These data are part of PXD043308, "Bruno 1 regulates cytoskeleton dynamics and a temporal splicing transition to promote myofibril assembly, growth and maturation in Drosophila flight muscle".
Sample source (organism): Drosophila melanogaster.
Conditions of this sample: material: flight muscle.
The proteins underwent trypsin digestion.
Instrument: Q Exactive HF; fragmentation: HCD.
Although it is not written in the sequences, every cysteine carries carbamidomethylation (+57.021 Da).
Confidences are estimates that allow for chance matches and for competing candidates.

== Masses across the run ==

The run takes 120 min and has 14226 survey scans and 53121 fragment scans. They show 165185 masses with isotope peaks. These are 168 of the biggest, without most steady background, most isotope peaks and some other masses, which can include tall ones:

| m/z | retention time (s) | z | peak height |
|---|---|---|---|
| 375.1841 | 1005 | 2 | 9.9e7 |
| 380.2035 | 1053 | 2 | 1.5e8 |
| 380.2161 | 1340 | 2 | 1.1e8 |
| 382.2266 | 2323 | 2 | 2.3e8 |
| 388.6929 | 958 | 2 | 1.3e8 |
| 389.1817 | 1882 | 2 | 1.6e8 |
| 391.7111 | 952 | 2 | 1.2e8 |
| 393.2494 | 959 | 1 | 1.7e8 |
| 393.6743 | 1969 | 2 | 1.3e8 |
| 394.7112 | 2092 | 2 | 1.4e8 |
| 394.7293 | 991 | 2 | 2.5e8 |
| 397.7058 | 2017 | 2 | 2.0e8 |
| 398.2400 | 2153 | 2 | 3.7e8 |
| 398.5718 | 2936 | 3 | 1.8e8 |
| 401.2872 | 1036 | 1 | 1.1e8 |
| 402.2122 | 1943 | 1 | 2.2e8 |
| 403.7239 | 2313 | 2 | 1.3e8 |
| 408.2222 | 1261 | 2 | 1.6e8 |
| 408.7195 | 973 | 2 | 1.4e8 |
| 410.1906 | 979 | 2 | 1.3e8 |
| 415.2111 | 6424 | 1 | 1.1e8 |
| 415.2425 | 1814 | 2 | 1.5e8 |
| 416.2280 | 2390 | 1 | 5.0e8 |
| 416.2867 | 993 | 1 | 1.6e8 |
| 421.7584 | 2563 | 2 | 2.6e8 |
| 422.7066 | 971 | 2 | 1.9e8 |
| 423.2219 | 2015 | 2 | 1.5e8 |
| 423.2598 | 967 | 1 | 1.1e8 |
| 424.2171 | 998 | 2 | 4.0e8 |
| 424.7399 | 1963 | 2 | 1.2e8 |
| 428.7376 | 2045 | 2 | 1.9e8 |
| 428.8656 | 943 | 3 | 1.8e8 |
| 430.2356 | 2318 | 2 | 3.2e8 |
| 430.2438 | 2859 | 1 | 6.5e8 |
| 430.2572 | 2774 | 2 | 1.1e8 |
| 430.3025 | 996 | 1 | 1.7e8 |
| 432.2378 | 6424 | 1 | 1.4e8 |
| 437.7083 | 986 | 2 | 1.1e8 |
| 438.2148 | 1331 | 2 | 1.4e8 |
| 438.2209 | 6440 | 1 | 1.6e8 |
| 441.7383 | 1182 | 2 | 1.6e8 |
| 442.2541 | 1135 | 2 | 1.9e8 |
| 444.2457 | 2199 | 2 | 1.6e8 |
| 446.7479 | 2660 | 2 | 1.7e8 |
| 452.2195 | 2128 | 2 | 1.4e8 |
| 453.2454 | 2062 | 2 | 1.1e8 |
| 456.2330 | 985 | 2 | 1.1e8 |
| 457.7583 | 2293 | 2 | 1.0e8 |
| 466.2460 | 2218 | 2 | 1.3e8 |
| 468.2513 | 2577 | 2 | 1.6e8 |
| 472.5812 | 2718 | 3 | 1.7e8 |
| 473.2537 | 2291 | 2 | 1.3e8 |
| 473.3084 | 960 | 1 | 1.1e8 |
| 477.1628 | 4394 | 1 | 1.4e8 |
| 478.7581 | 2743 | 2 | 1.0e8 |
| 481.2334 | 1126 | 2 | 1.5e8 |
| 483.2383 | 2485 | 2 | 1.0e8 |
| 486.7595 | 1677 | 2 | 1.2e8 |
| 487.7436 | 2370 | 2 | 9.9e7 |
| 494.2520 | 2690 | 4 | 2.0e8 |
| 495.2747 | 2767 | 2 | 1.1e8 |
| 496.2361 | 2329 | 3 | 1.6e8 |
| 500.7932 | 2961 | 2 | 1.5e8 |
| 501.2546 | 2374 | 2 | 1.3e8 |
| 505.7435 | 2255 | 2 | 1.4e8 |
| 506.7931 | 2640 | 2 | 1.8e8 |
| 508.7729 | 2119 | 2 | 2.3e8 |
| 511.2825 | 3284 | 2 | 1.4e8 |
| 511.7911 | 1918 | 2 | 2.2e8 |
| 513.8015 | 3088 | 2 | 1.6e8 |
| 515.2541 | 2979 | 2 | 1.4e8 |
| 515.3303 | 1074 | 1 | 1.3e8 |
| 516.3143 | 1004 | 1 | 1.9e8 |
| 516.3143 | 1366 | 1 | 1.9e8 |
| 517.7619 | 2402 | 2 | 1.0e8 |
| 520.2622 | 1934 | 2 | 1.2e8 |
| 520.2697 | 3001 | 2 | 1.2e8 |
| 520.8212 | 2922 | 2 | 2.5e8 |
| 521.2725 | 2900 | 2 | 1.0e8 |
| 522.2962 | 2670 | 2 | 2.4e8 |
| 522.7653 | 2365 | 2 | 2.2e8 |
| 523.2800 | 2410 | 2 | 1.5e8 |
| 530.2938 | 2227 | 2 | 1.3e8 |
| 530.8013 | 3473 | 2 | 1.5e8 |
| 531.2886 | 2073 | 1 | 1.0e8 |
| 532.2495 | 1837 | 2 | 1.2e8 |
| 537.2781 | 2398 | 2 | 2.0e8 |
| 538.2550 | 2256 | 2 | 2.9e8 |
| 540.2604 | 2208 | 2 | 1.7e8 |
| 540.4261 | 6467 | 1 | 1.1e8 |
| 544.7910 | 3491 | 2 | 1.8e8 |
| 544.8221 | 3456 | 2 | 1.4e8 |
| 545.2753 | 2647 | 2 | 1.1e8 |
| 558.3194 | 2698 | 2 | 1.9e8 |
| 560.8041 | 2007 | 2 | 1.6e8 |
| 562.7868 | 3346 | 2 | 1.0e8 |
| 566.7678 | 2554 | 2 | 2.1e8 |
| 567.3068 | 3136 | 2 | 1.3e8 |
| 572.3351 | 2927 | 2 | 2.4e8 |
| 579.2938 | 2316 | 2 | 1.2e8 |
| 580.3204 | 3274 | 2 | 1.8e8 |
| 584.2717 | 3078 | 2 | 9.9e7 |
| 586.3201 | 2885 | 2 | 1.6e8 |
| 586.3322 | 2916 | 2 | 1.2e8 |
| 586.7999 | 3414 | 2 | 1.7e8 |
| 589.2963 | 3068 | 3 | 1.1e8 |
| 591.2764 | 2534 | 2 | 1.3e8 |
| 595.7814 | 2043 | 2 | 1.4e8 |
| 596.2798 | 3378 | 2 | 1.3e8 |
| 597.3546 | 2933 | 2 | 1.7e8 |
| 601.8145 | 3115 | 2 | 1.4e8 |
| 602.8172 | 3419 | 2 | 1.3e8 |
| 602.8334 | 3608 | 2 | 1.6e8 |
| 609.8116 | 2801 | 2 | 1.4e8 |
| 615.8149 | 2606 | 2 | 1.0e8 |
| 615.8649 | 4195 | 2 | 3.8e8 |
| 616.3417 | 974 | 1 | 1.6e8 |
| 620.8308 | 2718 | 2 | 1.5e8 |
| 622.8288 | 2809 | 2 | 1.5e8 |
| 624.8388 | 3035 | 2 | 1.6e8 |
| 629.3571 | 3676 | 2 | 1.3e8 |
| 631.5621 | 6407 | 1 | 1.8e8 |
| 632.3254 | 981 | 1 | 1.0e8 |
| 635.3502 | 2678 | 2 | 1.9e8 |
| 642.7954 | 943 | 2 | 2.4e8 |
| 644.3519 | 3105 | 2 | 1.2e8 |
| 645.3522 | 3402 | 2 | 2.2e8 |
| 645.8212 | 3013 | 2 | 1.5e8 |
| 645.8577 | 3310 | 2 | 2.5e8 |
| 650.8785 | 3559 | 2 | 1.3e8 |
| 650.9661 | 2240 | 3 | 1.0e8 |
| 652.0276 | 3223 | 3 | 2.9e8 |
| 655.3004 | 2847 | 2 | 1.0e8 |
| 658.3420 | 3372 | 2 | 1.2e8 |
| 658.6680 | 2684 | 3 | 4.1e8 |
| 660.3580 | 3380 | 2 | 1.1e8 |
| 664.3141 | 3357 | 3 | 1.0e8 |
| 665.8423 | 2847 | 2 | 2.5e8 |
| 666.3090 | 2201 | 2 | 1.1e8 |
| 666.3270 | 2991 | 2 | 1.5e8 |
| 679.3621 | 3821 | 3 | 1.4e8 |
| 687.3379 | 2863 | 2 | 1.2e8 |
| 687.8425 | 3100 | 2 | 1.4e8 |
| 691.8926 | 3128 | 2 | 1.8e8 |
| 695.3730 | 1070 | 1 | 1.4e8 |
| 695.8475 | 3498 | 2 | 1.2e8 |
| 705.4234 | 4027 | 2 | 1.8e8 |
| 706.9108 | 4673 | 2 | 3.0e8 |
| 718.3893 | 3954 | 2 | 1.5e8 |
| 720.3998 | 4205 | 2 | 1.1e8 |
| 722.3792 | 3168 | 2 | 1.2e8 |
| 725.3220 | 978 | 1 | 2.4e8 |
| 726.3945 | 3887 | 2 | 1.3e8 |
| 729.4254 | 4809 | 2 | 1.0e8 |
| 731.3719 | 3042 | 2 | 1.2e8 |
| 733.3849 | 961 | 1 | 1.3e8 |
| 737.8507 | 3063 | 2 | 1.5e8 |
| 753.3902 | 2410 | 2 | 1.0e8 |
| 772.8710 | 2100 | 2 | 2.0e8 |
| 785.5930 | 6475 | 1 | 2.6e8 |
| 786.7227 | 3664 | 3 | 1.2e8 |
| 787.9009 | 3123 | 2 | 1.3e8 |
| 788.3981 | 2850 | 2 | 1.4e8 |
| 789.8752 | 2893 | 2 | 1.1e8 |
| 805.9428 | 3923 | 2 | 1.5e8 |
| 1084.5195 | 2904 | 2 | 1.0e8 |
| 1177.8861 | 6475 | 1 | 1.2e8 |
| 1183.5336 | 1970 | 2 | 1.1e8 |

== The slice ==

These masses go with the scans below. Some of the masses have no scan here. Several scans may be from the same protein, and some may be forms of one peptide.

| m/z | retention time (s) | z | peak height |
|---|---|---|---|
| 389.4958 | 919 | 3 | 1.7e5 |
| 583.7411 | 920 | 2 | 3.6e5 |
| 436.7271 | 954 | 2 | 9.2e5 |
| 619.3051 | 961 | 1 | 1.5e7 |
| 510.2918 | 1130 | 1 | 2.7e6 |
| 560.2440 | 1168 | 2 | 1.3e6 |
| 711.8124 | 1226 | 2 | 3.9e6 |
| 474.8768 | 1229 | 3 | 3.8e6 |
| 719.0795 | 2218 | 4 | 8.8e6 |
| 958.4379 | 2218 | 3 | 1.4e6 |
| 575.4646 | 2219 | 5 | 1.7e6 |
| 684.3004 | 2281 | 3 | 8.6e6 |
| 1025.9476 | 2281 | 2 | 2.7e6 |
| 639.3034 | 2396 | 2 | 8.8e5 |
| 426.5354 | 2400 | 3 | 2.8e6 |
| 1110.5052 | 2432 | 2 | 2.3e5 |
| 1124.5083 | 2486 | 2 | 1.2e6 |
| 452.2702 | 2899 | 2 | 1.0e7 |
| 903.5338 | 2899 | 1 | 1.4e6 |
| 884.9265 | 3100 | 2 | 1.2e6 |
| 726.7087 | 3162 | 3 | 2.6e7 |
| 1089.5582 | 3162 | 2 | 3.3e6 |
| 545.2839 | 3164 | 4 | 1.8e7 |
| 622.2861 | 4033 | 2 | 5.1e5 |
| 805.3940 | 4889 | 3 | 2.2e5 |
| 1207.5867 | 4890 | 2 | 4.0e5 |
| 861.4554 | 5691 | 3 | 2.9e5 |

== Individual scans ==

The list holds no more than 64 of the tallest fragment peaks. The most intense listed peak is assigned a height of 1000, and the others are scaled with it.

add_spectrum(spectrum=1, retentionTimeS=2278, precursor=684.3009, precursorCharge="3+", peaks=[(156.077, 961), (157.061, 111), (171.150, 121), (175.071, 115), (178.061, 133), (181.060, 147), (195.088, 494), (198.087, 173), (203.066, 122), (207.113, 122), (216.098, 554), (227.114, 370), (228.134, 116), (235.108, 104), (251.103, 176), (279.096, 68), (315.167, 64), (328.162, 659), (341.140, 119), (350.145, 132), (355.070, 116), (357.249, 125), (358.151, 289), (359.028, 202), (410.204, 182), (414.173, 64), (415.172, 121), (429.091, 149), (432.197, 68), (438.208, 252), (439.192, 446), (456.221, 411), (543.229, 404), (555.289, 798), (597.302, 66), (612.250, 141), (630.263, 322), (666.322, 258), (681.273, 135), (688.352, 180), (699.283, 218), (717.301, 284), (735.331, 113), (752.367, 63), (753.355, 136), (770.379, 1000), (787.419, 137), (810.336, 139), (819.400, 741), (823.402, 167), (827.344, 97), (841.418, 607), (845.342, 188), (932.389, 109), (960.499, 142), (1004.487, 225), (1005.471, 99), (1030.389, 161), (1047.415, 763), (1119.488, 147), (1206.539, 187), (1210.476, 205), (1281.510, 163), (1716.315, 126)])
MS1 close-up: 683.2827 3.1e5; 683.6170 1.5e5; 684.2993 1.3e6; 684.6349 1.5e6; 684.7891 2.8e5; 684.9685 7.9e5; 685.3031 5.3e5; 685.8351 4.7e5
Sequence: GHYGQSSQSDYASQVQTAH, confident, 99%
Fragment ions: 156.077 -> y(1), 157.061 -> internal SS-H2O, 175.071 -> internal SS, 195.088 -> b(2), 198.087 -> internal QS-H2O, 203.066 -> internal SD, 207.113 -> internal YA-CO, 216.098 -> internal QS, 227.114 -> y(2), 228.134 -> internal QV, 235.108 -> internal YA, 251.103 -> internal DY-CO, 279.096 -> internal DY, 315.167 -> internal SQV, 328.162 -> y(3), 350.145 -> b(7)-H2O++, 358.151 -> b(3), 414.173 -> b(8)-H2O++, 415.172 -> b(4), 438.208 -> y(4)-H2O, 439.192 -> y(4)-NH3, 456.221 -> y(4), 543.229 -> b(5), 555.289 -> y(5), 612.250 -> b(6)-H2O, 630.263 -> b(6), 666.322 -> y(6)-NH3, 699.283 -> b(7)-H2O, 717.301 -> b(7), 752.367 -> y(7)-H2O, 753.355 -> y(7)-NH3, 770.379 -> y(7), 823.402 -> y(8)-H2O, 827.344 -> b(8)-H2O, 841.418 -> y(8), 932.389 -> b(9), 1004.487 -> y(9), 1030.389 -> b(10)-NH3, 1047.415 -> b(10), 1206.539 -> y(11), 1210.476 -> b(11), 1281.510 -> b(12)

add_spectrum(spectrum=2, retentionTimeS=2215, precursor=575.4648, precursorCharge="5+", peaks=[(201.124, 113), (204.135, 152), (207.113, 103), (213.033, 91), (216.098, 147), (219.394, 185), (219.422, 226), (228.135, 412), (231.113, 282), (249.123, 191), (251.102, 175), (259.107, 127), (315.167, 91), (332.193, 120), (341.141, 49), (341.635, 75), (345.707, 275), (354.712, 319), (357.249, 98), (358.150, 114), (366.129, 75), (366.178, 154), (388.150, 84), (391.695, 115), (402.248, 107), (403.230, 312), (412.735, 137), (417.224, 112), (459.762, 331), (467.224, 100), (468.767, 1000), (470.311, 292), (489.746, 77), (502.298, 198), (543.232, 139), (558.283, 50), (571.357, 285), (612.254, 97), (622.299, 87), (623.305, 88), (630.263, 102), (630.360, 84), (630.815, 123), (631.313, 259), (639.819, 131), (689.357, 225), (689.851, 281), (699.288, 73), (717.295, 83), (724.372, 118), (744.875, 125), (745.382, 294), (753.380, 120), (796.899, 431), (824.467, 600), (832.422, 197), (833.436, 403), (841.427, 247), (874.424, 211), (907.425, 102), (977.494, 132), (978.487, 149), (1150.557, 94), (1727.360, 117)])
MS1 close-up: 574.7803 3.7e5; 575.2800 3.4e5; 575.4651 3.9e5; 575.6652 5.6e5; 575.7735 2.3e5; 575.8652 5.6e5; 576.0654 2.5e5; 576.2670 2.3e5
Compared with scan 1, this peptide measures about 822.41 Da heavier. Shared peaks include that scan's b(3), b(5), b(6) and b(7). Shifted by that mass: scan 1's y(1) to 978.487 (y(8) here).
Sequence: GHYGQSSQSDYASQVQTAHSQSHVQR, confident, 99%
Fragment ions: 315.167 -> internal SQV, 358.150 -> b(3), 366.129 -> internal SDY, 402.248 -> y(3), 489.746 -> y(8)++, 543.232 -> b(5), 612.254 -> b(6)-H2O, 630.263 -> b(6), 630.815 -> y(11)-H2O++, 631.313 -> y(11)-NH3++, 639.819 -> y(11)++, 689.357 -> y(12)++, 699.288 -> b(7)-H2O, 717.295 -> b(7), 744.875 -> y(13)-NH3++, 753.380 -> y(13)++, 796.899 -> y(14)++, 832.422 -> y(15)++, 841.427 -> y(7), 978.487 -> y(8)

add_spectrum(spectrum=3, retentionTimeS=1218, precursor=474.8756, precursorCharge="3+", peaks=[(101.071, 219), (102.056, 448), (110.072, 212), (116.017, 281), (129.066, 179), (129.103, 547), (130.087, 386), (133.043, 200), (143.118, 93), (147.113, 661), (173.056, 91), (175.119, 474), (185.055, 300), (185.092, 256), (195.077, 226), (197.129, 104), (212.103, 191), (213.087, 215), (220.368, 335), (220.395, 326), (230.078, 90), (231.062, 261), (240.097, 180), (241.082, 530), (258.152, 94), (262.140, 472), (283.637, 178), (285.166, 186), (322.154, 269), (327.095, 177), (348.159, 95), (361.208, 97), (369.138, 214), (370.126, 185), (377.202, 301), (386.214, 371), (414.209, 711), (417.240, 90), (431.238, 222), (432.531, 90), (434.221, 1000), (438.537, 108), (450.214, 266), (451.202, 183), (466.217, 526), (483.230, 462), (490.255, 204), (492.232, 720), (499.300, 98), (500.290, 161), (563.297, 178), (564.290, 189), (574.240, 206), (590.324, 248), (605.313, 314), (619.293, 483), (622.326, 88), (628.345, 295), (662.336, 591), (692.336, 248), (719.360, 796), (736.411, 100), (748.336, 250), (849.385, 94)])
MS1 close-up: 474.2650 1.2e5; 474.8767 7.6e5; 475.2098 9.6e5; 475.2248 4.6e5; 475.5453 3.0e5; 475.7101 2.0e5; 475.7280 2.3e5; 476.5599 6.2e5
Sequence: RAGECTEEEVDK, confident, 99%
Fragment ions: 102.056 -> imm. E, 129.103 -> y(1)-H2O, 130.087 -> y(1)-NH3, 133.043 -> imm. C(cam), 147.113 -> y(1), 262.140 -> y(2), 285.166 -> b(3), 361.208 -> y(3), 386.214 -> a(4), 414.209 -> b(4), 490.255 -> y(4), 574.240 -> b(5), 619.293 -> y(5), 748.336 -> y(6), 849.385 -> y(7)

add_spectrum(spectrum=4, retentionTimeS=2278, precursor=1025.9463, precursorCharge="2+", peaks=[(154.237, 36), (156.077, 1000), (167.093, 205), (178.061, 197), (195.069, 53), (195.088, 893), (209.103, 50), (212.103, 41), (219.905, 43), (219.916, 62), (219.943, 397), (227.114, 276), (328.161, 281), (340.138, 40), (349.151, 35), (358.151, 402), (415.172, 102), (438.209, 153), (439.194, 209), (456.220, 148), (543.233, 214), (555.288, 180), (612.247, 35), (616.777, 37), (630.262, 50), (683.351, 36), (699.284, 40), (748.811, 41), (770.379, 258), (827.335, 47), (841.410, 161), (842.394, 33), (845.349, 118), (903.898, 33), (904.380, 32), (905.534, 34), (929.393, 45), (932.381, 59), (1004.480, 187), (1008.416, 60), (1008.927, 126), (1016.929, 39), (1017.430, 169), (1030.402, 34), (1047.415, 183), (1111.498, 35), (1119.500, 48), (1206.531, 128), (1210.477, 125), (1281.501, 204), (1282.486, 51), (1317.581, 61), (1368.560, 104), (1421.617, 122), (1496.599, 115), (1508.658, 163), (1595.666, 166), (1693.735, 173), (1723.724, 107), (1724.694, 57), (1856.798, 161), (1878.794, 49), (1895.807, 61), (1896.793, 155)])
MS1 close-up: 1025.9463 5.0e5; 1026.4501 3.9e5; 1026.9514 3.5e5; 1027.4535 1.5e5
The same neutral mass as scan 1, in a different charge state and at about the same time. The peaks in common include scan 1's y(2), y(3), y(4), y(5), y(7), y(8), y(9) and y(11).
Sequence: GHYGQSSQSDYASQVQTAH, confident, 99%
Fragment ions: 156.077 -> y(1), 167.093 -> a(2), 195.088 -> b(2), 209.103 -> y(2)-H2O, 227.114 -> y(2), 328.161 -> y(3), 340.138 -> b(3)-H2O, 349.151 -> internal YGQ, 358.151 -> b(3), 415.172 -> b(4), 438.209 -> y(4)-H2O, 439.194 -> y(4)-NH3, 456.220 -> y(4), 543.233 -> b(5), 555.288 -> y(5), 612.247 -> b(6)-H2O, 630.262 -> b(6), 683.351 -> y(6), 699.284 -> b(7)-H2O, 748.811 -> b(14)++, 770.379 -> y(7), 827.335 -> b(8)-H2O, 841.410 -> y(8), 845.349 -> b(8), 903.898 -> b(17)-H2O++, 904.380 -> b(17)-NH3++, 932.381 -> b(9), 1004.480 -> y(9), 1016.929 -> precursor-H2O++, 1017.430 -> precursor-NH3++, 1047.415 -> b(10), 1119.500 -> y(10), 1206.531 -> y(11), 1210.477 -> b(11), 1281.501 -> b(12), 1317.581 -> y(12)-NH3, 1368.560 -> b(13), 1421.617 -> y(13), 1496.599 -> b(14), 1508.658 -> y(14), 1595.666 -> b(15), 1693.735 -> y(16), 1723.724 -> b(16), 1856.798 -> y(17), 1878.794 -> b(18)-NH3, 1895.807 -> b(18)

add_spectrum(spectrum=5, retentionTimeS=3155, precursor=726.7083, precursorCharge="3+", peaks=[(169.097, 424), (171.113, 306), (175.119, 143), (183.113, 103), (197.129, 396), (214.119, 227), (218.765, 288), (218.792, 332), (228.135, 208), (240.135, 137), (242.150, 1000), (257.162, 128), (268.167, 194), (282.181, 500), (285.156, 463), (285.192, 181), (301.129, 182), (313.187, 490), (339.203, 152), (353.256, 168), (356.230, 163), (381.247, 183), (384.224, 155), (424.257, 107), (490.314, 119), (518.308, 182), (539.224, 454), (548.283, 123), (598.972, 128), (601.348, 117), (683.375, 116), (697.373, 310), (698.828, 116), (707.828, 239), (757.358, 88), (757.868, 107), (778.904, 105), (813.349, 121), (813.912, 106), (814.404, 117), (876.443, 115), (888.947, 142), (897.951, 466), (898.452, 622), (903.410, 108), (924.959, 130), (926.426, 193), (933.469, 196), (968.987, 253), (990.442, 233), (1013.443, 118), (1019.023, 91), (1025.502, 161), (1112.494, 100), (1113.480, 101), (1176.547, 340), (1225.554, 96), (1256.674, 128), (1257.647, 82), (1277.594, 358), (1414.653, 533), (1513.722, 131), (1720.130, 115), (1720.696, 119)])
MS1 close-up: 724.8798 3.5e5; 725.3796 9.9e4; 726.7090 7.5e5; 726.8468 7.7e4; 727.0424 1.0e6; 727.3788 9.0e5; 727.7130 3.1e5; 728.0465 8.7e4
Sequence: AAVAAPALVHTSVSGHGIHYGY, confident, 99%
Fragment ions: 240.135 -> internal AAP, 242.150 -> b(3), 282.181 -> internal PAL, 285.192 -> a(4), 313.187 -> b(4), 339.203 -> internal VAAP, 356.230 -> a(5), 381.247 -> internal PALV, 384.224 -> b(5), 518.308 -> internal PALVH, 539.224 -> y(4), 698.828 -> y(13)-H2O++, 707.828 -> y(13)++, 757.358 -> y(14)++, 813.912 -> y(15)++, 888.947 -> y(17)-H2O++, 897.951 -> y(17)++, 898.452 -> y(17)++ M+1, 903.410 -> y(8), 933.469 -> y(18)++, 968.987 -> y(19)++, 990.442 -> y(9), 1176.547 -> y(11), 1277.594 -> y(12), 1414.653 -> y(13), 1513.722 -> y(14)

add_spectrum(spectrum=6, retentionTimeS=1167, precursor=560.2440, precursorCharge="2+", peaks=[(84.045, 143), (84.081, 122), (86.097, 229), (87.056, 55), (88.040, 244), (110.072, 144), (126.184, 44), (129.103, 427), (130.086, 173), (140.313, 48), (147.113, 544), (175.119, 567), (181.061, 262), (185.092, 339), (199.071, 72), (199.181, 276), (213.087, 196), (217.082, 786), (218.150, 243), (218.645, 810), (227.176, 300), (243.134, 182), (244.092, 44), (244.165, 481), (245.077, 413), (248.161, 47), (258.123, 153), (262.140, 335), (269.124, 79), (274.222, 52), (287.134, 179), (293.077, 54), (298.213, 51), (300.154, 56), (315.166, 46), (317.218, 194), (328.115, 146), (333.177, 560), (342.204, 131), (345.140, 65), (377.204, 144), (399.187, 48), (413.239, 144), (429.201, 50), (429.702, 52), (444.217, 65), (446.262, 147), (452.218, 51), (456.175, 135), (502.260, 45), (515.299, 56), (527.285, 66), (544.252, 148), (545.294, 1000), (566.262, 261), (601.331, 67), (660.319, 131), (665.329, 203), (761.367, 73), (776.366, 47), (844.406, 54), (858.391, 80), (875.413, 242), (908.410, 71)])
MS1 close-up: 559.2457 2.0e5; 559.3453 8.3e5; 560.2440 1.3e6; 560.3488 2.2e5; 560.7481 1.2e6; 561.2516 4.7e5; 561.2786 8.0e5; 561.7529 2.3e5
Sequence: DENTDPATEK, confident, 99%
Fragment ions: 84.045 -> imm. E-H2O, 84.081 -> imm. K-NH3, 87.056 -> imm. N, 88.040 -> a(1), 129.103 -> y(1)-H2O, 130.086 -> y(1)-NH3, 147.113 -> y(1), 217.082 -> a(2), 245.077 -> b(2), 345.140 -> internal ENT, 377.204 -> y(3), 399.187 -> internal PATE, 429.201 -> y(8)-H2O++, 429.702 -> y(8)-H2O++ M+1, 527.285 -> y(5)-H2O, 545.294 -> y(5), 660.319 -> y(6), 761.367 -> y(7), 858.391 -> y(8)-NH3, 875.413 -> y(8)
Apparently also in the isolation window: DPDQVNSM(ox)AK/2 at m/z 560.75, with 213.087 -> b(2), 218.150 -> y(2), 328.115 -> b(3), 452.218 -> y(4), 456.175 -> b(4), 566.262 -> y(5), 665.329 -> y(6), 908.410 -> y(8)

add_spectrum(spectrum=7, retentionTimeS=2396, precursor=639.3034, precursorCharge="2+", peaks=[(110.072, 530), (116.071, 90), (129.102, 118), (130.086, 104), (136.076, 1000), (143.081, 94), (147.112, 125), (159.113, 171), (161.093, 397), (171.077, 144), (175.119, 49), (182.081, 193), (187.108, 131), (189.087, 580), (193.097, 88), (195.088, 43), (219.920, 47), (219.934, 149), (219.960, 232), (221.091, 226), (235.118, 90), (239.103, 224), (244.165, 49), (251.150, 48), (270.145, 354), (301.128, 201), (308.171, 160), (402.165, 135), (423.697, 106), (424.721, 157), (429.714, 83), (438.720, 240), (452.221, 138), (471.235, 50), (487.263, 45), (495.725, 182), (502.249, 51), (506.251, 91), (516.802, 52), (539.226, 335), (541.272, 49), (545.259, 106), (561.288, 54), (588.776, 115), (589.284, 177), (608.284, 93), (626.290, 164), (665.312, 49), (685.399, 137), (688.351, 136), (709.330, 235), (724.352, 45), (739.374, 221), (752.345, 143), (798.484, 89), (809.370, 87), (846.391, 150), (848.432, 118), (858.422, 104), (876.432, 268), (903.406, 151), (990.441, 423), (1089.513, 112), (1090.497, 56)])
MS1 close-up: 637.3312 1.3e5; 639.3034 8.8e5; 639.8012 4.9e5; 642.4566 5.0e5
Relative to scan 5, the neutral mass is about 900.51 Da lighter. Recurring here: scan 5's y(4), y(8) and y(9).
Sequence: TSVSGHGIHYGY, confident, 99%
Fragment ions: 110.072 -> imm. H, 136.076 -> imm. Y, 159.113 -> internal SV-CO, 161.093 -> a(2), 171.077 -> b(2)-H2O, 182.081 -> y(1), 187.108 -> internal SV, 189.087 -> b(2), 195.088 -> internal GH, 221.091 -> y(2)-H2O, 239.103 -> y(2), 251.150 -> internal IH, 270.145 -> b(3)-H2O, 301.128 -> internal HY, 308.171 -> internal HGI, 402.165 -> y(3), 423.697 -> y(7)++, 429.714 -> b(9)-H2O++, 438.720 -> b(9)++, 471.235 -> internal GIHY, 495.725 -> y(9)++, 539.226 -> y(4), 545.259 -> y(10)++, 588.776 -> y(11)++, 608.284 -> b(7)-H2O, 626.290 -> b(7), 709.330 -> y(6), 739.374 -> b(8), 846.391 -> y(7), 858.422 -> b(9)-H2O, 876.432 -> b(9), 903.406 -> y(8), 990.441 -> y(9), 1089.513 -> y(10)

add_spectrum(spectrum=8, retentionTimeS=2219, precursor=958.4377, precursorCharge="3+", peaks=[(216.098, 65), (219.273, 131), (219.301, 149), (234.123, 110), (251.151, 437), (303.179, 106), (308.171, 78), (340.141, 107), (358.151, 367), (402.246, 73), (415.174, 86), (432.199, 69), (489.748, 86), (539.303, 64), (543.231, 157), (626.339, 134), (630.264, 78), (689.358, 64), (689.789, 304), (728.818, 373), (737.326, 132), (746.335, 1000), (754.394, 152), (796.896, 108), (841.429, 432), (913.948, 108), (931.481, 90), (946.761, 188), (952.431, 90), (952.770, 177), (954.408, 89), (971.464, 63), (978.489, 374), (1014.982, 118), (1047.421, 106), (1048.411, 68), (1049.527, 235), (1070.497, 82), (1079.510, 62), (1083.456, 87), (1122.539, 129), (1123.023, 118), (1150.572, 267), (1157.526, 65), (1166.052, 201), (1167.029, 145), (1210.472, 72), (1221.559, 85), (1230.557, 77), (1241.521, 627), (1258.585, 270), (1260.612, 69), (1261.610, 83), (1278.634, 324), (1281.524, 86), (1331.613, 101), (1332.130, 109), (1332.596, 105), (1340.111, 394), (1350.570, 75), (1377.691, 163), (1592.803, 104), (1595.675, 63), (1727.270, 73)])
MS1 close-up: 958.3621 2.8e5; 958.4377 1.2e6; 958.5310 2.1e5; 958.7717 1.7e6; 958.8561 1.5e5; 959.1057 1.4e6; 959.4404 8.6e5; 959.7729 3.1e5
The same neutral mass as scan 2, at another charge and at about the same time. The peaks in common include that scan's b(5), b(6), y(3), y(7), y(8), y(8)++, y(12)++ and y(14)++.
Sequence: GHYGQSSQSDYASQVQTAHSQSHVQR, confident, 99%
Fragment ions: 216.098 -> internal QS, 303.179 -> y(2), 340.141 -> b(3)-H2O, 358.151 -> b(3), 402.246 -> y(3), 415.174 -> b(4), 489.748 -> y(8)++, 539.303 -> y(4), 543.231 -> b(5), 626.339 -> y(5), 630.264 -> b(6), 689.358 -> y(12)++, 754.394 -> y(6), 796.896 -> y(14)++, 841.429 -> y(7), 913.948 -> y(16)++, 952.431 -> precursor-H2O+++, 952.770 -> precursor-NH3+++, 971.464 -> y(17)++, 978.489 -> y(8), 1014.982 -> y(18)++, 1047.421 -> b(10), 1049.527 -> y(9), 1070.497 -> y(19)-NH3++, 1122.539 -> y(20)++, 1150.572 -> y(10), 1157.526 -> y(21)-NH3++, 1166.052 -> y(21)++, 1210.472 -> b(11), 1221.559 -> y(22)-NH3++, 1258.585 -> y(23)++, 1260.612 -> y(11)-H2O, 1261.610 -> y(11)-NH3, 1278.634 -> y(11), 1281.524 -> b(12), 1331.613 -> y(24)-NH3++, 1340.111 -> y(24)++, 1377.691 -> y(12), 1592.803 -> y(14), 1595.675 -> b(15)

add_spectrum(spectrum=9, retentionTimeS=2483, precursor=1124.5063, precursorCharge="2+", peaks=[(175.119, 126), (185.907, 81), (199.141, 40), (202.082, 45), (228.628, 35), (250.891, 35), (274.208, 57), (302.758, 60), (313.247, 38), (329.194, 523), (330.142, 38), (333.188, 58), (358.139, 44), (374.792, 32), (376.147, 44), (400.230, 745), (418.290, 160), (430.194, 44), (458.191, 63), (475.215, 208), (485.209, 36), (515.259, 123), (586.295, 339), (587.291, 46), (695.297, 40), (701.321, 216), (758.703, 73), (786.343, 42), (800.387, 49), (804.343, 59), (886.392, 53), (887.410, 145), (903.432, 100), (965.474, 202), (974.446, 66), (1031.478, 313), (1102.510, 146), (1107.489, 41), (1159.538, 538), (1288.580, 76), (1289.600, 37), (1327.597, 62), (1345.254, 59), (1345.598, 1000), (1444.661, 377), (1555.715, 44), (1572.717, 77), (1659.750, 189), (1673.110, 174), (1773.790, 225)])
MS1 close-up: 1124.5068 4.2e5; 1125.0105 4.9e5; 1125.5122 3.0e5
Sequence: SSSNVNSQVGEGAGSSVDADAPGR, confident, 99%
Fragment ions: 175.119 -> y(1), 202.082 -> internal SN, 329.194 -> y(3), 330.142 -> internal NSQ, 358.139 -> b(4)-H2O, 376.147 -> b(4), 400.230 -> y(4), 458.191 -> b(5)-NH3, 475.215 -> b(5), 515.259 -> y(5), 586.295 -> y(6), 701.321 -> y(7), 786.343 -> b(8)-H2O, 800.387 -> y(8), 804.343 -> b(8), 886.392 -> b(9)-NH3, 887.410 -> y(9), 903.432 -> b(9), 974.446 -> y(10), 1031.478 -> y(11), 1102.510 -> y(12), 1159.538 -> y(13), 1288.580 -> y(14), 1327.597 -> y(15)-H2O, 1345.598 -> y(15), 1444.661 -> y(16), 1555.715 -> y(17)-NH3, 1572.717 -> y(17), 1659.750 -> y(18), 1773.790 -> y(19)

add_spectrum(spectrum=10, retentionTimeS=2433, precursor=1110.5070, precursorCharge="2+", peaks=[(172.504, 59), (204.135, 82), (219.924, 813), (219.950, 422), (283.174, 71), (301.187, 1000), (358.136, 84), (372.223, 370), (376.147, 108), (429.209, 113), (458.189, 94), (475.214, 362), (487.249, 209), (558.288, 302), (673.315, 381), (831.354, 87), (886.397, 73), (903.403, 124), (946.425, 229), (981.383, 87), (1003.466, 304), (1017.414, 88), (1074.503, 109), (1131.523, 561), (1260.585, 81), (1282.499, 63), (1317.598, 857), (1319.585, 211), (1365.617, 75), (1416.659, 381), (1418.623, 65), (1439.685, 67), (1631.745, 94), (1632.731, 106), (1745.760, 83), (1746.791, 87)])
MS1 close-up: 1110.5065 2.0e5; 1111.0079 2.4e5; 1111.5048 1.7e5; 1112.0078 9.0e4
Sequence: SSSNVNSQVGEGAGSSVDADAPGK, confident, 99%
Fragment ions: 204.135 -> y(2), 283.174 -> y(3)-H2O, 301.187 -> y(3), 358.136 -> b(4)-H2O, 372.223 -> y(4), 376.147 -> b(4), 429.209 -> internal VNSQ, 458.189 -> b(5)-NH3, 475.214 -> b(5), 487.249 -> y(5), 558.288 -> y(6), 673.315 -> y(7), 886.397 -> b(9)-NH3, 903.403 -> b(9), 1003.466 -> y(11), 1074.503 -> y(12), 1131.523 -> y(13), 1260.585 -> y(14), 1317.598 -> y(15), 1416.659 -> y(16), 1631.745 -> y(18)

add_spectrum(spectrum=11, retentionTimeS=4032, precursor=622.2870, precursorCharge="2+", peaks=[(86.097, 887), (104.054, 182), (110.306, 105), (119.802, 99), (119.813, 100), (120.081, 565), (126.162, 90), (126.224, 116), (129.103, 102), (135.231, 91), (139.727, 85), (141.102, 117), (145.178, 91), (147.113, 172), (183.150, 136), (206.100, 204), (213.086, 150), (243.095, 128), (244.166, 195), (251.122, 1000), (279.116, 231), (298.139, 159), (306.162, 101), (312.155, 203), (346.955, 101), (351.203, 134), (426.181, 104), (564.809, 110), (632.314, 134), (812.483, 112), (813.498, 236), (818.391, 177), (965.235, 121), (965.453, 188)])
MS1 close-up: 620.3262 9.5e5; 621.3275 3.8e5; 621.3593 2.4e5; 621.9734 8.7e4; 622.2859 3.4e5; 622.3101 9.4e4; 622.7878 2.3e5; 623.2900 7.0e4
Sequence: MFFWMQEPK, confident, 99%
Fragment ions: 104.054 -> imm. M, 120.081 -> imm. F, 129.103 -> y(1)-H2O, 147.113 -> y(1), 244.166 -> y(2), 251.122 -> a(2), 279.116 -> b(2), 426.181 -> b(3), 632.314 -> y(5), 818.391 -> y(6), 965.453 -> y(7)

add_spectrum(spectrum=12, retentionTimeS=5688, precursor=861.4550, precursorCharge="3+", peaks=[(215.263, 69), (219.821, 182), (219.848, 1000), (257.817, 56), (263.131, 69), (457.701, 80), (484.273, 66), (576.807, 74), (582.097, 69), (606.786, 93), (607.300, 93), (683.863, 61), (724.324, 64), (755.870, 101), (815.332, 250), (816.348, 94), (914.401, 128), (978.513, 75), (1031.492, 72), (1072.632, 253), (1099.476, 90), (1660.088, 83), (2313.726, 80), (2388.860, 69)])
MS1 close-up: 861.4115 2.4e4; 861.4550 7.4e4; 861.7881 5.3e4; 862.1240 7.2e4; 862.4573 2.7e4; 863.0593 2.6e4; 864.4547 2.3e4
Sequence: HEEGGYAAVANIANLAEALTDIVIK, possible, 60%
Fragment ions: 457.701 -> b(9)++, 606.786 -> b(12)++, 755.870 -> b(15)++, 815.332 -> b(8), 914.401 -> b(9), 1072.632 -> y(10), 1099.476 -> b(11)

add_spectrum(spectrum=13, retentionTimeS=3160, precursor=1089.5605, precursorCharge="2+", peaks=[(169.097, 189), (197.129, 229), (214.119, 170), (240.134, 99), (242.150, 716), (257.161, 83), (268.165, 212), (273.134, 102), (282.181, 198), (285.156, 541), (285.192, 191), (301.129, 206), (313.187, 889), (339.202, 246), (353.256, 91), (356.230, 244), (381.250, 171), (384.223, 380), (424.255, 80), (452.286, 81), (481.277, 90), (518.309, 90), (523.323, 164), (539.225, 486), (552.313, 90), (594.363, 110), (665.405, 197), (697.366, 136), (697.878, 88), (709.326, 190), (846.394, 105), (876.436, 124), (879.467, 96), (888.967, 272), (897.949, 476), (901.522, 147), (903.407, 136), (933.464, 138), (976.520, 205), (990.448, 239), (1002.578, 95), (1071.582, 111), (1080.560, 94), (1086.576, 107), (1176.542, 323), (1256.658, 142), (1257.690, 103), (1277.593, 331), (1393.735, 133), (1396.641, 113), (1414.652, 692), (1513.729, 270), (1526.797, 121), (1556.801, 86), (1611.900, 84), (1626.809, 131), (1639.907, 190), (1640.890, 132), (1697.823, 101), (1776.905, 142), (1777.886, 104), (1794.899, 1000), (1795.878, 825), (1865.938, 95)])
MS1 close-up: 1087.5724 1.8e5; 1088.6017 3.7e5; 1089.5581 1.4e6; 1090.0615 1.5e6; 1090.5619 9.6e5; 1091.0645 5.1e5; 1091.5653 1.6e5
Same neutral mass as scan 5, at another charge and at about the same time. The peaks in common include scan 5's y(8), y(9), y(11), y(12), y(13), y(14), y(17)++ and y(18)++.
Sequence: AAVAAPALVHTSVSGHGIHYGY, confident, 99%
Fragment ions: 169.097 -> internal AP, 240.134 -> internal AAP, 242.150 -> b(3), 273.134 -> internal HY-CO, 282.181 -> internal PAL, 285.192 -> a(4), 301.129 -> internal HY, 313.187 -> b(4), 339.202 -> internal VAAP, 356.230 -> a(5), 381.250 -> internal PALV, 384.223 -> b(5), 481.277 -> b(6), 518.309 -> internal PALVH, 539.225 -> y(4), 552.313 -> b(7), 665.405 -> b(8), 709.326 -> y(6), 846.394 -> y(7), 888.967 -> b(19)++, 897.949 -> y(17)++, 901.522 -> b(10), 903.407 -> y(8), 933.464 -> y(18)++, 990.448 -> y(9), 1002.578 -> b(11), 1071.582 -> b(12)-H2O, 1080.560 -> precursor-H2O++, 1176.542 -> y(11), 1257.690 -> b(14)-H2O, 1277.593 -> y(12), 1396.641 -> y(13)-H2O, 1414.652 -> y(13), 1513.729 -> y(14), 1526.797 -> b(17), 1611.900 -> a(18), 1626.809 -> y(15), 1639.907 -> b(18), 1697.823 -> y(16), 1776.905 -> y(17)-H2O, 1794.899 -> y(17), 1865.938 -> y(18)

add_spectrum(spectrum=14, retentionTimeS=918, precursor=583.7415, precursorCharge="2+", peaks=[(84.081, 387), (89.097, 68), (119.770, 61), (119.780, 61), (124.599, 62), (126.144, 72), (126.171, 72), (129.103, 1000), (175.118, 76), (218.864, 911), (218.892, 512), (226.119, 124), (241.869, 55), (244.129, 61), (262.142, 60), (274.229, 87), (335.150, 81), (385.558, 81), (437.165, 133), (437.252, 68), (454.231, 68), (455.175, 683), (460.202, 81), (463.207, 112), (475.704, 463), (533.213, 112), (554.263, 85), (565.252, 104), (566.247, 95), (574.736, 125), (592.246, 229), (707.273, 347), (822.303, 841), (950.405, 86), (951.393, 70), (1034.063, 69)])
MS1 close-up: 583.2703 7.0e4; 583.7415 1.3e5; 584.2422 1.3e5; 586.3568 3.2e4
Sequence: TDKDDEQCR, confident, 99%
Fragment ions: 84.081 -> imm. K-NH3, 175.118 -> y(1), 335.150 -> y(2), 460.202 -> b(4), 463.207 -> y(3), 475.704 -> y(7)++, 533.213 -> y(8)++, 574.736 -> precursor-H2O++, 592.246 -> y(4), 707.273 -> y(5), 822.303 -> y(6), 950.405 -> y(7)

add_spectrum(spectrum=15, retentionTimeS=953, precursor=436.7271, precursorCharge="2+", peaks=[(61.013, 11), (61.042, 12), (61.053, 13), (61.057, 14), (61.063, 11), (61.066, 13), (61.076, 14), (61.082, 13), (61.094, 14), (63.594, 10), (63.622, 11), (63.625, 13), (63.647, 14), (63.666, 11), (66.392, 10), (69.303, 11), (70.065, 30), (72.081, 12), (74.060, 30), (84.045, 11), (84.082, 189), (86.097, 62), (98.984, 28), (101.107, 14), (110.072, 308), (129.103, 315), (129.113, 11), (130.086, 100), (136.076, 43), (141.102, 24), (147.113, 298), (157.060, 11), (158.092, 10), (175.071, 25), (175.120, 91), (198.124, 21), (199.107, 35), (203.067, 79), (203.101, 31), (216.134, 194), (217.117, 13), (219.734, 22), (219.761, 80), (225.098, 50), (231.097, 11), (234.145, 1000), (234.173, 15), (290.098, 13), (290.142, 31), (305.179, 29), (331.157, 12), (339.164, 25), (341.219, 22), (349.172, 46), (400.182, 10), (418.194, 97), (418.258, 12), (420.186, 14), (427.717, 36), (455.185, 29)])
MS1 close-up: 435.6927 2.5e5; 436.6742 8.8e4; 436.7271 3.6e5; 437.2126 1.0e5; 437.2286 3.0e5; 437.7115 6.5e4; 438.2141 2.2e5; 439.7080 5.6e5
Sequence: HSTEIASK, confident, 98%
Fragment ions: 74.060 -> imm. T, 84.045 -> imm. E-H2O, 84.082 -> imm. K-NH3, 86.097 -> imm. L/I, 101.107 -> imm. K, 110.072 -> imm. H, 129.103 -> y(1)-H2O, 130.086 -> y(1)-NH3, 147.113 -> y(1), 203.101 -> internal TE-CO, 216.134 -> y(2)-H2O, 217.117 -> y(2)-NH3, 225.098 -> b(2), 231.097 -> internal TE, 234.145 -> y(2), 305.179 -> y(3), 418.258 -> y(4), 427.717 -> precursor-H2O++, 455.185 -> b(4)

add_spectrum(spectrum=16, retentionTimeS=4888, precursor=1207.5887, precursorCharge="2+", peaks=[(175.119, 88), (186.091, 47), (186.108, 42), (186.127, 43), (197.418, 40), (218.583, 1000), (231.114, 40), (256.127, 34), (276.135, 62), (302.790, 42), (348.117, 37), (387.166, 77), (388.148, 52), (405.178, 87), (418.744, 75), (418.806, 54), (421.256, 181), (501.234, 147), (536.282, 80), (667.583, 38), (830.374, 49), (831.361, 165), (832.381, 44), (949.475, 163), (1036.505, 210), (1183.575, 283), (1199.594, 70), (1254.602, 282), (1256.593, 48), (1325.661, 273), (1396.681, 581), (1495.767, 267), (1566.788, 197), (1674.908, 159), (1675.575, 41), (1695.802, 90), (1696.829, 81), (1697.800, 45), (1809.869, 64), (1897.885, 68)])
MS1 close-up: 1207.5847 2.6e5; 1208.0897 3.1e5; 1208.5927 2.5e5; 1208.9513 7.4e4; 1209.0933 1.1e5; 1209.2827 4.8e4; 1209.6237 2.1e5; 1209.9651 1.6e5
Sequence: QFELSNEAVAAAFSGNLEDFVR, confident, 99%
Fragment ions: 175.119 -> y(1), 276.135 -> b(2), 387.166 -> b(3)-H2O, 388.148 -> b(3)-NH3, 405.178 -> b(3), 421.256 -> y(3), 501.234 -> b(4)-NH3, 536.282 -> y(4), 830.374 -> b(7)-H2O, 831.361 -> b(7)-NH3, 949.475 -> y(8), 1036.505 -> y(9), 1183.575 -> y(10), 1254.602 -> y(11), 1325.661 -> y(12), 1396.681 -> y(13), 1495.767 -> y(14), 1566.788 -> y(15), 1809.869 -> y(17)

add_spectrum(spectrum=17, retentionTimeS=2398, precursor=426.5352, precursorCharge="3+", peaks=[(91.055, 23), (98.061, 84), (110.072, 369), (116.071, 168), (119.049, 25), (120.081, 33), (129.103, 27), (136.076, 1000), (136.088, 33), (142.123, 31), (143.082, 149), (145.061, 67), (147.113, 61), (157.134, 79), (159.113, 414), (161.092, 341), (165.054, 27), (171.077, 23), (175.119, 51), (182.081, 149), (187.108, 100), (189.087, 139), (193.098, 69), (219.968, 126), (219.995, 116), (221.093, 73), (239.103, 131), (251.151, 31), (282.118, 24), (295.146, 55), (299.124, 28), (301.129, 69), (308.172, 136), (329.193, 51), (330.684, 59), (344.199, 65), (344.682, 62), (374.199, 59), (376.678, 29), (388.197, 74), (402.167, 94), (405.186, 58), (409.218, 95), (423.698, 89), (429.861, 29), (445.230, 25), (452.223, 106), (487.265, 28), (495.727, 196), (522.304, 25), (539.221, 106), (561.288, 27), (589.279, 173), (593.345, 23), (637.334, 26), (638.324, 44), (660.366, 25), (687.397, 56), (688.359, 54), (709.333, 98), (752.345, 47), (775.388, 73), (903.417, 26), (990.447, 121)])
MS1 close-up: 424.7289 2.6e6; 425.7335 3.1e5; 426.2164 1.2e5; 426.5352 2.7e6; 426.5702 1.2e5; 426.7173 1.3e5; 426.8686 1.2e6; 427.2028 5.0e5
The same neutral mass as scan 7, at another charge and at about the same time. The peaks in common include scan 7's y(2), y(3), y(4), y(6), y(7)++, y(8), y(9) and y(9)++.
Sequence: TSVSGHGIHYGY, confident, 99%
Fragment ions: 110.072 -> imm. H, 136.076 -> imm. Y, 145.061 -> internal SG, 159.113 -> internal SV-CO, 161.092 -> a(2), 171.077 -> b(2)-H2O, 182.081 -> y(1), 187.108 -> internal SV, 189.087 -> b(2), 221.093 -> y(2)-H2O, 239.103 -> y(2), 251.151 -> internal IH, 282.118 -> internal SGH, 301.129 -> internal HY, 308.172 -> internal HGI, 402.167 -> y(3), 423.698 -> y(7)++, 445.230 -> internal HGIH, 495.727 -> y(9)++, 539.221 -> y(4), 709.333 -> y(6), 903.417 -> y(8), 990.447 -> y(9)

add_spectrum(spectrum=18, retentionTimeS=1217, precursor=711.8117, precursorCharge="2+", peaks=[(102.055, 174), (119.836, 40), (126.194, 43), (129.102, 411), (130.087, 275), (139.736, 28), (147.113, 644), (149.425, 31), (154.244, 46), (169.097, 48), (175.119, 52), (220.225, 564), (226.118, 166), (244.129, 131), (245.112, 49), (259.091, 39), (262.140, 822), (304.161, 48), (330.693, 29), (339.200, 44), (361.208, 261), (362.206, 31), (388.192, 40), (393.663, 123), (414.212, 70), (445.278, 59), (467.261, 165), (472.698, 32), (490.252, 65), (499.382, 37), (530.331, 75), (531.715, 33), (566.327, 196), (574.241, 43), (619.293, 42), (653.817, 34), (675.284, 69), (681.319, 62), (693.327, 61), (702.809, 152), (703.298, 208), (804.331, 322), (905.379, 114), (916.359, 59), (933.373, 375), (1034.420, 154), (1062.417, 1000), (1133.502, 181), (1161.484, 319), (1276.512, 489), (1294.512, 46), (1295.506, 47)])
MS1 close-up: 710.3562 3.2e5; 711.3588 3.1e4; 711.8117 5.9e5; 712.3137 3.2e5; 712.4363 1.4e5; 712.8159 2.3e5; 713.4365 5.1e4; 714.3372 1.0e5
Same neutral mass as scan 3, in a different charge state and at about the same time. The peaks in common include that scan's b(4), b(5), y(1), y(2), y(3), y(4) and y(5).
Sequence: RAGECTEEEVDK, confident, 99%
Fragment ions: 102.055 -> imm. E, 129.102 -> y(1)-H2O, 130.087 -> y(1)-NH3, 147.113 -> y(1), 244.129 -> y(2)-H2O, 245.112 -> y(2)-NH3, 259.091 -> internal EE, 262.140 -> y(2), 361.208 -> y(3), 393.663 -> b(7)-H2O++, 414.212 -> b(4), 490.252 -> y(4), 531.715 -> b(9)++, 574.241 -> b(5), 619.293 -> y(5), 675.284 -> b(6), 702.809 -> precursor-H2O++, 703.298 -> precursor-NH3++, 804.331 -> b(7), 905.379 -> a(8), 933.373 -> b(8), 1034.420 -> a(9), 1062.417 -> b(9), 1161.484 -> b(10), 1276.512 -> b(11)

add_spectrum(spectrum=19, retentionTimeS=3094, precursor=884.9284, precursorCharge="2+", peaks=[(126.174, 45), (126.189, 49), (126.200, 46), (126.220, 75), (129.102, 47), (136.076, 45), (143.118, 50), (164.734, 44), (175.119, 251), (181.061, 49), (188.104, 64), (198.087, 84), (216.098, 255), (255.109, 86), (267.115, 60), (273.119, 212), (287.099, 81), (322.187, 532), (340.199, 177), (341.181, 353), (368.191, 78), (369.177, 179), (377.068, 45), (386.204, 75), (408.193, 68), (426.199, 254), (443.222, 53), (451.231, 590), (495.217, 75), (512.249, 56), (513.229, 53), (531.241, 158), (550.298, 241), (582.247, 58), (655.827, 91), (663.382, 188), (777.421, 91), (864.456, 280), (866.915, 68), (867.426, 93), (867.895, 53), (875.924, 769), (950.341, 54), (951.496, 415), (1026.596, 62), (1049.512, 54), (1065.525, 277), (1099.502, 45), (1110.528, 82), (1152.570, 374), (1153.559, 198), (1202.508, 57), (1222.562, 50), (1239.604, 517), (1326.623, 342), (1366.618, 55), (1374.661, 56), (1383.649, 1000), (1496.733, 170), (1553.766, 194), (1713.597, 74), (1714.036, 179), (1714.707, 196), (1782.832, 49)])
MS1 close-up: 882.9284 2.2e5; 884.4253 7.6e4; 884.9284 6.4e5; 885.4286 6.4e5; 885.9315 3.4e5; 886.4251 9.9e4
Sequence: QSGLGSSSNSSNLVEFR, confident, 99%
Fragment ions: 175.119 -> y(1), 188.104 -> a(2), 198.087 -> b(2)-H2O, 216.098 -> b(2), 255.109 -> b(3)-H2O, 273.119 -> b(3), 322.187 -> y(2), 368.191 -> b(4)-H2O, 369.177 -> b(4)-NH3, 386.204 -> b(4), 426.199 -> b(5)-NH3, 443.222 -> b(5), 451.231 -> y(3), 512.249 -> b(6)-H2O, 513.229 -> b(6)-NH3, 550.298 -> y(4), 663.382 -> y(5), 777.421 -> y(6), 864.456 -> y(7), 875.924 -> precursor-H2O++, 951.496 -> y(8), 1065.525 -> y(9), 1152.570 -> y(10), 1202.508 -> b(13)-NH3, 1222.562 -> y(11)-NH3, 1239.604 -> y(11), 1326.623 -> y(12), 1366.618 -> y(13)-NH3, 1383.649 -> y(13), 1496.733 -> y(14), 1553.766 -> y(15)

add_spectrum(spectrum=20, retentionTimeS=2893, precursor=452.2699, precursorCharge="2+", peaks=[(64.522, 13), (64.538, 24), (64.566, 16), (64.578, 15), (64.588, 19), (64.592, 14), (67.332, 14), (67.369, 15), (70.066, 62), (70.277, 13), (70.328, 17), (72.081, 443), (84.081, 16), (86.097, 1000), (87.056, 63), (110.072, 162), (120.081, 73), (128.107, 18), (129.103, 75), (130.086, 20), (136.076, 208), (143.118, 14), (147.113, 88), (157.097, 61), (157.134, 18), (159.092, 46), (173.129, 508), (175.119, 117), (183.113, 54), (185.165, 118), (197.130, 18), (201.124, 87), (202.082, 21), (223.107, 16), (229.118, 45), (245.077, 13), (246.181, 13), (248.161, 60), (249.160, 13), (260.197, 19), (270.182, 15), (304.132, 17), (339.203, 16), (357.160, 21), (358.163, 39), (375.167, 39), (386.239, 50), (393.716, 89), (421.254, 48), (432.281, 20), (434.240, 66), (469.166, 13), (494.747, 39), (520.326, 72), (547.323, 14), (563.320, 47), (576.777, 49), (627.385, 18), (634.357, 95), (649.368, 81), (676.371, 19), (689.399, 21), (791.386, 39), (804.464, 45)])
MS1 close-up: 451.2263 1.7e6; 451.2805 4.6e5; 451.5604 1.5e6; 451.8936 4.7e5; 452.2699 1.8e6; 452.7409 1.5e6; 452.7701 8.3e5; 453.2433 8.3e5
Sequence: VGIAMTAIK, confident, 99%
Fragment ions: 72.081 -> imm. V, 84.081 -> imm. K-NH3, 86.097 -> imm. L/I, 129.103 -> a(2), 130.086 -> y(1)-NH3, 147.113 -> y(1), 157.097 -> b(2), 260.197 -> y(2), 270.182 -> b(3), 304.132 -> internal AMT, 375.167 -> internal AMTA, 432.281 -> y(4), 563.320 -> y(5), 634.357 -> y(6), 804.464 -> y(8)
Apparently also in the isolation window: LDEIWTK/2 at m/z 452.74, with 229.118 -> b(2), 248.161 -> y(2), 358.163 -> b(3), 434.240 -> y(3), 547.323 -> y(4), 676.371 -> y(5)

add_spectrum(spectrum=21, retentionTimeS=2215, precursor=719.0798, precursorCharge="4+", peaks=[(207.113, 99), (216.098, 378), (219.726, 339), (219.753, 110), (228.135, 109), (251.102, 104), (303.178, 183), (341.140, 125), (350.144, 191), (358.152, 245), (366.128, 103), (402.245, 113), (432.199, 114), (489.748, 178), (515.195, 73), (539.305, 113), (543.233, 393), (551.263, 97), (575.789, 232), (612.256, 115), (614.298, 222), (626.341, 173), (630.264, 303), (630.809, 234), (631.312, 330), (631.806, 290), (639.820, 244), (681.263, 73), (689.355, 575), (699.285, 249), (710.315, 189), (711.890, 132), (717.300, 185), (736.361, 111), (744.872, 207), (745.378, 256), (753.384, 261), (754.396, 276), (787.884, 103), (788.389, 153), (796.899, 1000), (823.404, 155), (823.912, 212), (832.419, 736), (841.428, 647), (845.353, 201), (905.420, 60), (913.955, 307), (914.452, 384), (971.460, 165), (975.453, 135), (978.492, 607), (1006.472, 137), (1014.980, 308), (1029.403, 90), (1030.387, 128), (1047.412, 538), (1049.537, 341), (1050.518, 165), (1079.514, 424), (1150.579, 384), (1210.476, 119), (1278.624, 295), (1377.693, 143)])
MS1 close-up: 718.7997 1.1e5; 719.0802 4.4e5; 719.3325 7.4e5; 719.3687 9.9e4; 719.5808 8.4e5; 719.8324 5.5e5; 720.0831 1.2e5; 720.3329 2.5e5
The same neutral mass as scan 8, at another charge and at about the same time. Shared peaks include that scan's y(10), y(11), y(12), y(12)++, y(14)++, y(16)++, y(17)++ and y(18)++.
Sequence: GHYGQSSQSDYASQVQTAHSQSHVQR, confident, 99%
Fragment ions: 216.098 -> internal QS, 228.135 -> internal QV, 303.178 -> y(2), 350.144 -> b(7)-H2O++, 358.152 -> b(3), 366.128 -> internal SDY, 402.245 -> y(3), 489.748 -> y(8)++, 539.305 -> y(4), 543.233 -> b(5), 575.789 -> y(10)++, 612.256 -> b(6)-H2O, 626.341 -> y(5), 630.264 -> b(6), 630.809 -> y(11)-H2O++, 631.312 -> y(11)-NH3++, 639.820 -> y(11)++, 689.355 -> y(12)++, 699.285 -> b(7)-H2O, 717.300 -> b(7), 744.872 -> y(13)-NH3++, 745.378 -> y(13)-NH3++ M+1, 753.384 -> y(13)++, 754.396 -> y(6), 787.884 -> y(14)-H2O++, 788.389 -> y(14)-NH3++, 796.899 -> y(14)++, 823.912 -> y(15)-NH3++, 832.419 -> y(15)++, 841.428 -> y(7), 845.353 -> b(8), 913.955 -> y(16)++, 914.452 -> y(16)++ M+1, 971.460 -> y(17)++, 978.492 -> y(8), 1006.472 -> y(18)-NH3++, 1014.980 -> y(18)++, 1029.403 -> b(10)-H2O, 1030.387 -> b(10)-NH3, 1047.412 -> b(10), 1049.537 -> y(9), 1150.579 -> y(10), 1210.476 -> b(11), 1278.624 -> y(11), 1377.693 -> y(12)

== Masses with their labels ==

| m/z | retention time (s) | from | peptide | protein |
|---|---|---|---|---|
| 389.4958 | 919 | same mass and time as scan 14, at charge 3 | TDKDDEQCR | Rpn13 |
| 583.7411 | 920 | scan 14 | TDKDDEQCR | Rpn13 |
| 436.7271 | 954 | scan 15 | HSTEIASK | Dref |
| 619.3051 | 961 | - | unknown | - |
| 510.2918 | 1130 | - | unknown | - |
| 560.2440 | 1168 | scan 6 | DENTDPATEK | Rpn13 |
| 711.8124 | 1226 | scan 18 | RAGECTEEEVDK | RpS18 |
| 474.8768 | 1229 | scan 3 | RAGECTEEEVDK | RpS18 |
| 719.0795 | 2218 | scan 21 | GHYGQSSQSDYASQVQTAHSQSHVQR | Uncharacterized protein, isoform E (B7Z103) |
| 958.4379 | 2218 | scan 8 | GHYGQSSQSDYASQVQTAHSQSHVQR | Uncharacterized protein, isoform E (B7Z103) |
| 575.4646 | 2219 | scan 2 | GHYGQSSQSDYASQVQTAHSQSHVQR | Uncharacterized protein, isoform E (B7Z103) |
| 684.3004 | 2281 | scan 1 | GHYGQSSQSDYASQVQTAH | Uncharacterized protein, isoform E (B7Z103) |
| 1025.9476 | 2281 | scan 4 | GHYGQSSQSDYASQVQTAH | Uncharacterized protein, isoform E (B7Z103) |
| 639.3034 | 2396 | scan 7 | TSVSGHGIHYGY | Uncharacterized protein, isoform E (B7Z103) |
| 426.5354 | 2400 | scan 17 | TSVSGHGIHYGY | Uncharacterized protein, isoform E (B7Z103) |
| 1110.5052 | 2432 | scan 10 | SSSNVNSQVGEGAGSSVDADAPGK | a variant or close relative of Rpn13 |
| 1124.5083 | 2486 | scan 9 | SSSNVNSQVGEGAGSSVDADAPGR | Rpn13 |
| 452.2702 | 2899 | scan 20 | VGIAMTAIK | RpS18 |
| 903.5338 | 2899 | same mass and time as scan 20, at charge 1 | VGIAMTAIK | RpS18 |
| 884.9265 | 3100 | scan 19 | QSGLGSSSNSSNLVEFR | Rpn13 |
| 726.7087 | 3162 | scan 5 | AAVAAPALVHTSVSGHGIHYGY | Uncharacterized protein, isoform E (B7Z103) |
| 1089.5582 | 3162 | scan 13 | AAVAAPALVHTSVSGHGIHYGY | Uncharacterized protein, isoform E (B7Z103) |
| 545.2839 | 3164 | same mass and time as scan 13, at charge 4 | AAVAAPALVHTSVSGHGIHYGY | Uncharacterized protein, isoform E (B7Z103) |
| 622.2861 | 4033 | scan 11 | MFFWMQEPK | Rpn13 |
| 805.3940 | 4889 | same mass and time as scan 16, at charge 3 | QFELSNEAVAAAFSGNLEDFVR | Rpn13 |
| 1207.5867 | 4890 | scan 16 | QFELSNEAVAAAFSGNLEDFVR | Rpn13 |
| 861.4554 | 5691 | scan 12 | HEEGGYAAVANIANLAEALTDIVIK (uncertain) | Dref, if the peptide is right |

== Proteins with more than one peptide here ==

- Scans 1, 2, 4, 5, 7, 8, 13, 17 and 21: 4 peptides of Uncharacterized protein, isoform E (CG15055, B7Z103). These scans cover residues 50-75 and 238-259 of its 259 residues.
- Scans 3, 18 and 20: 2 peptides of Small ribosomal subunit protein uS13 (RpS18, P41094). These scans cover residues 26-34 and 55-66 of its 152 residues.
- Scans 6, 9, 10, 11, 14, 16 and 19: 7 peptides of Proteasomal ubiquitin receptor ADRM1 homolog (Rpn13, Q7K2G1) or of its close relatives.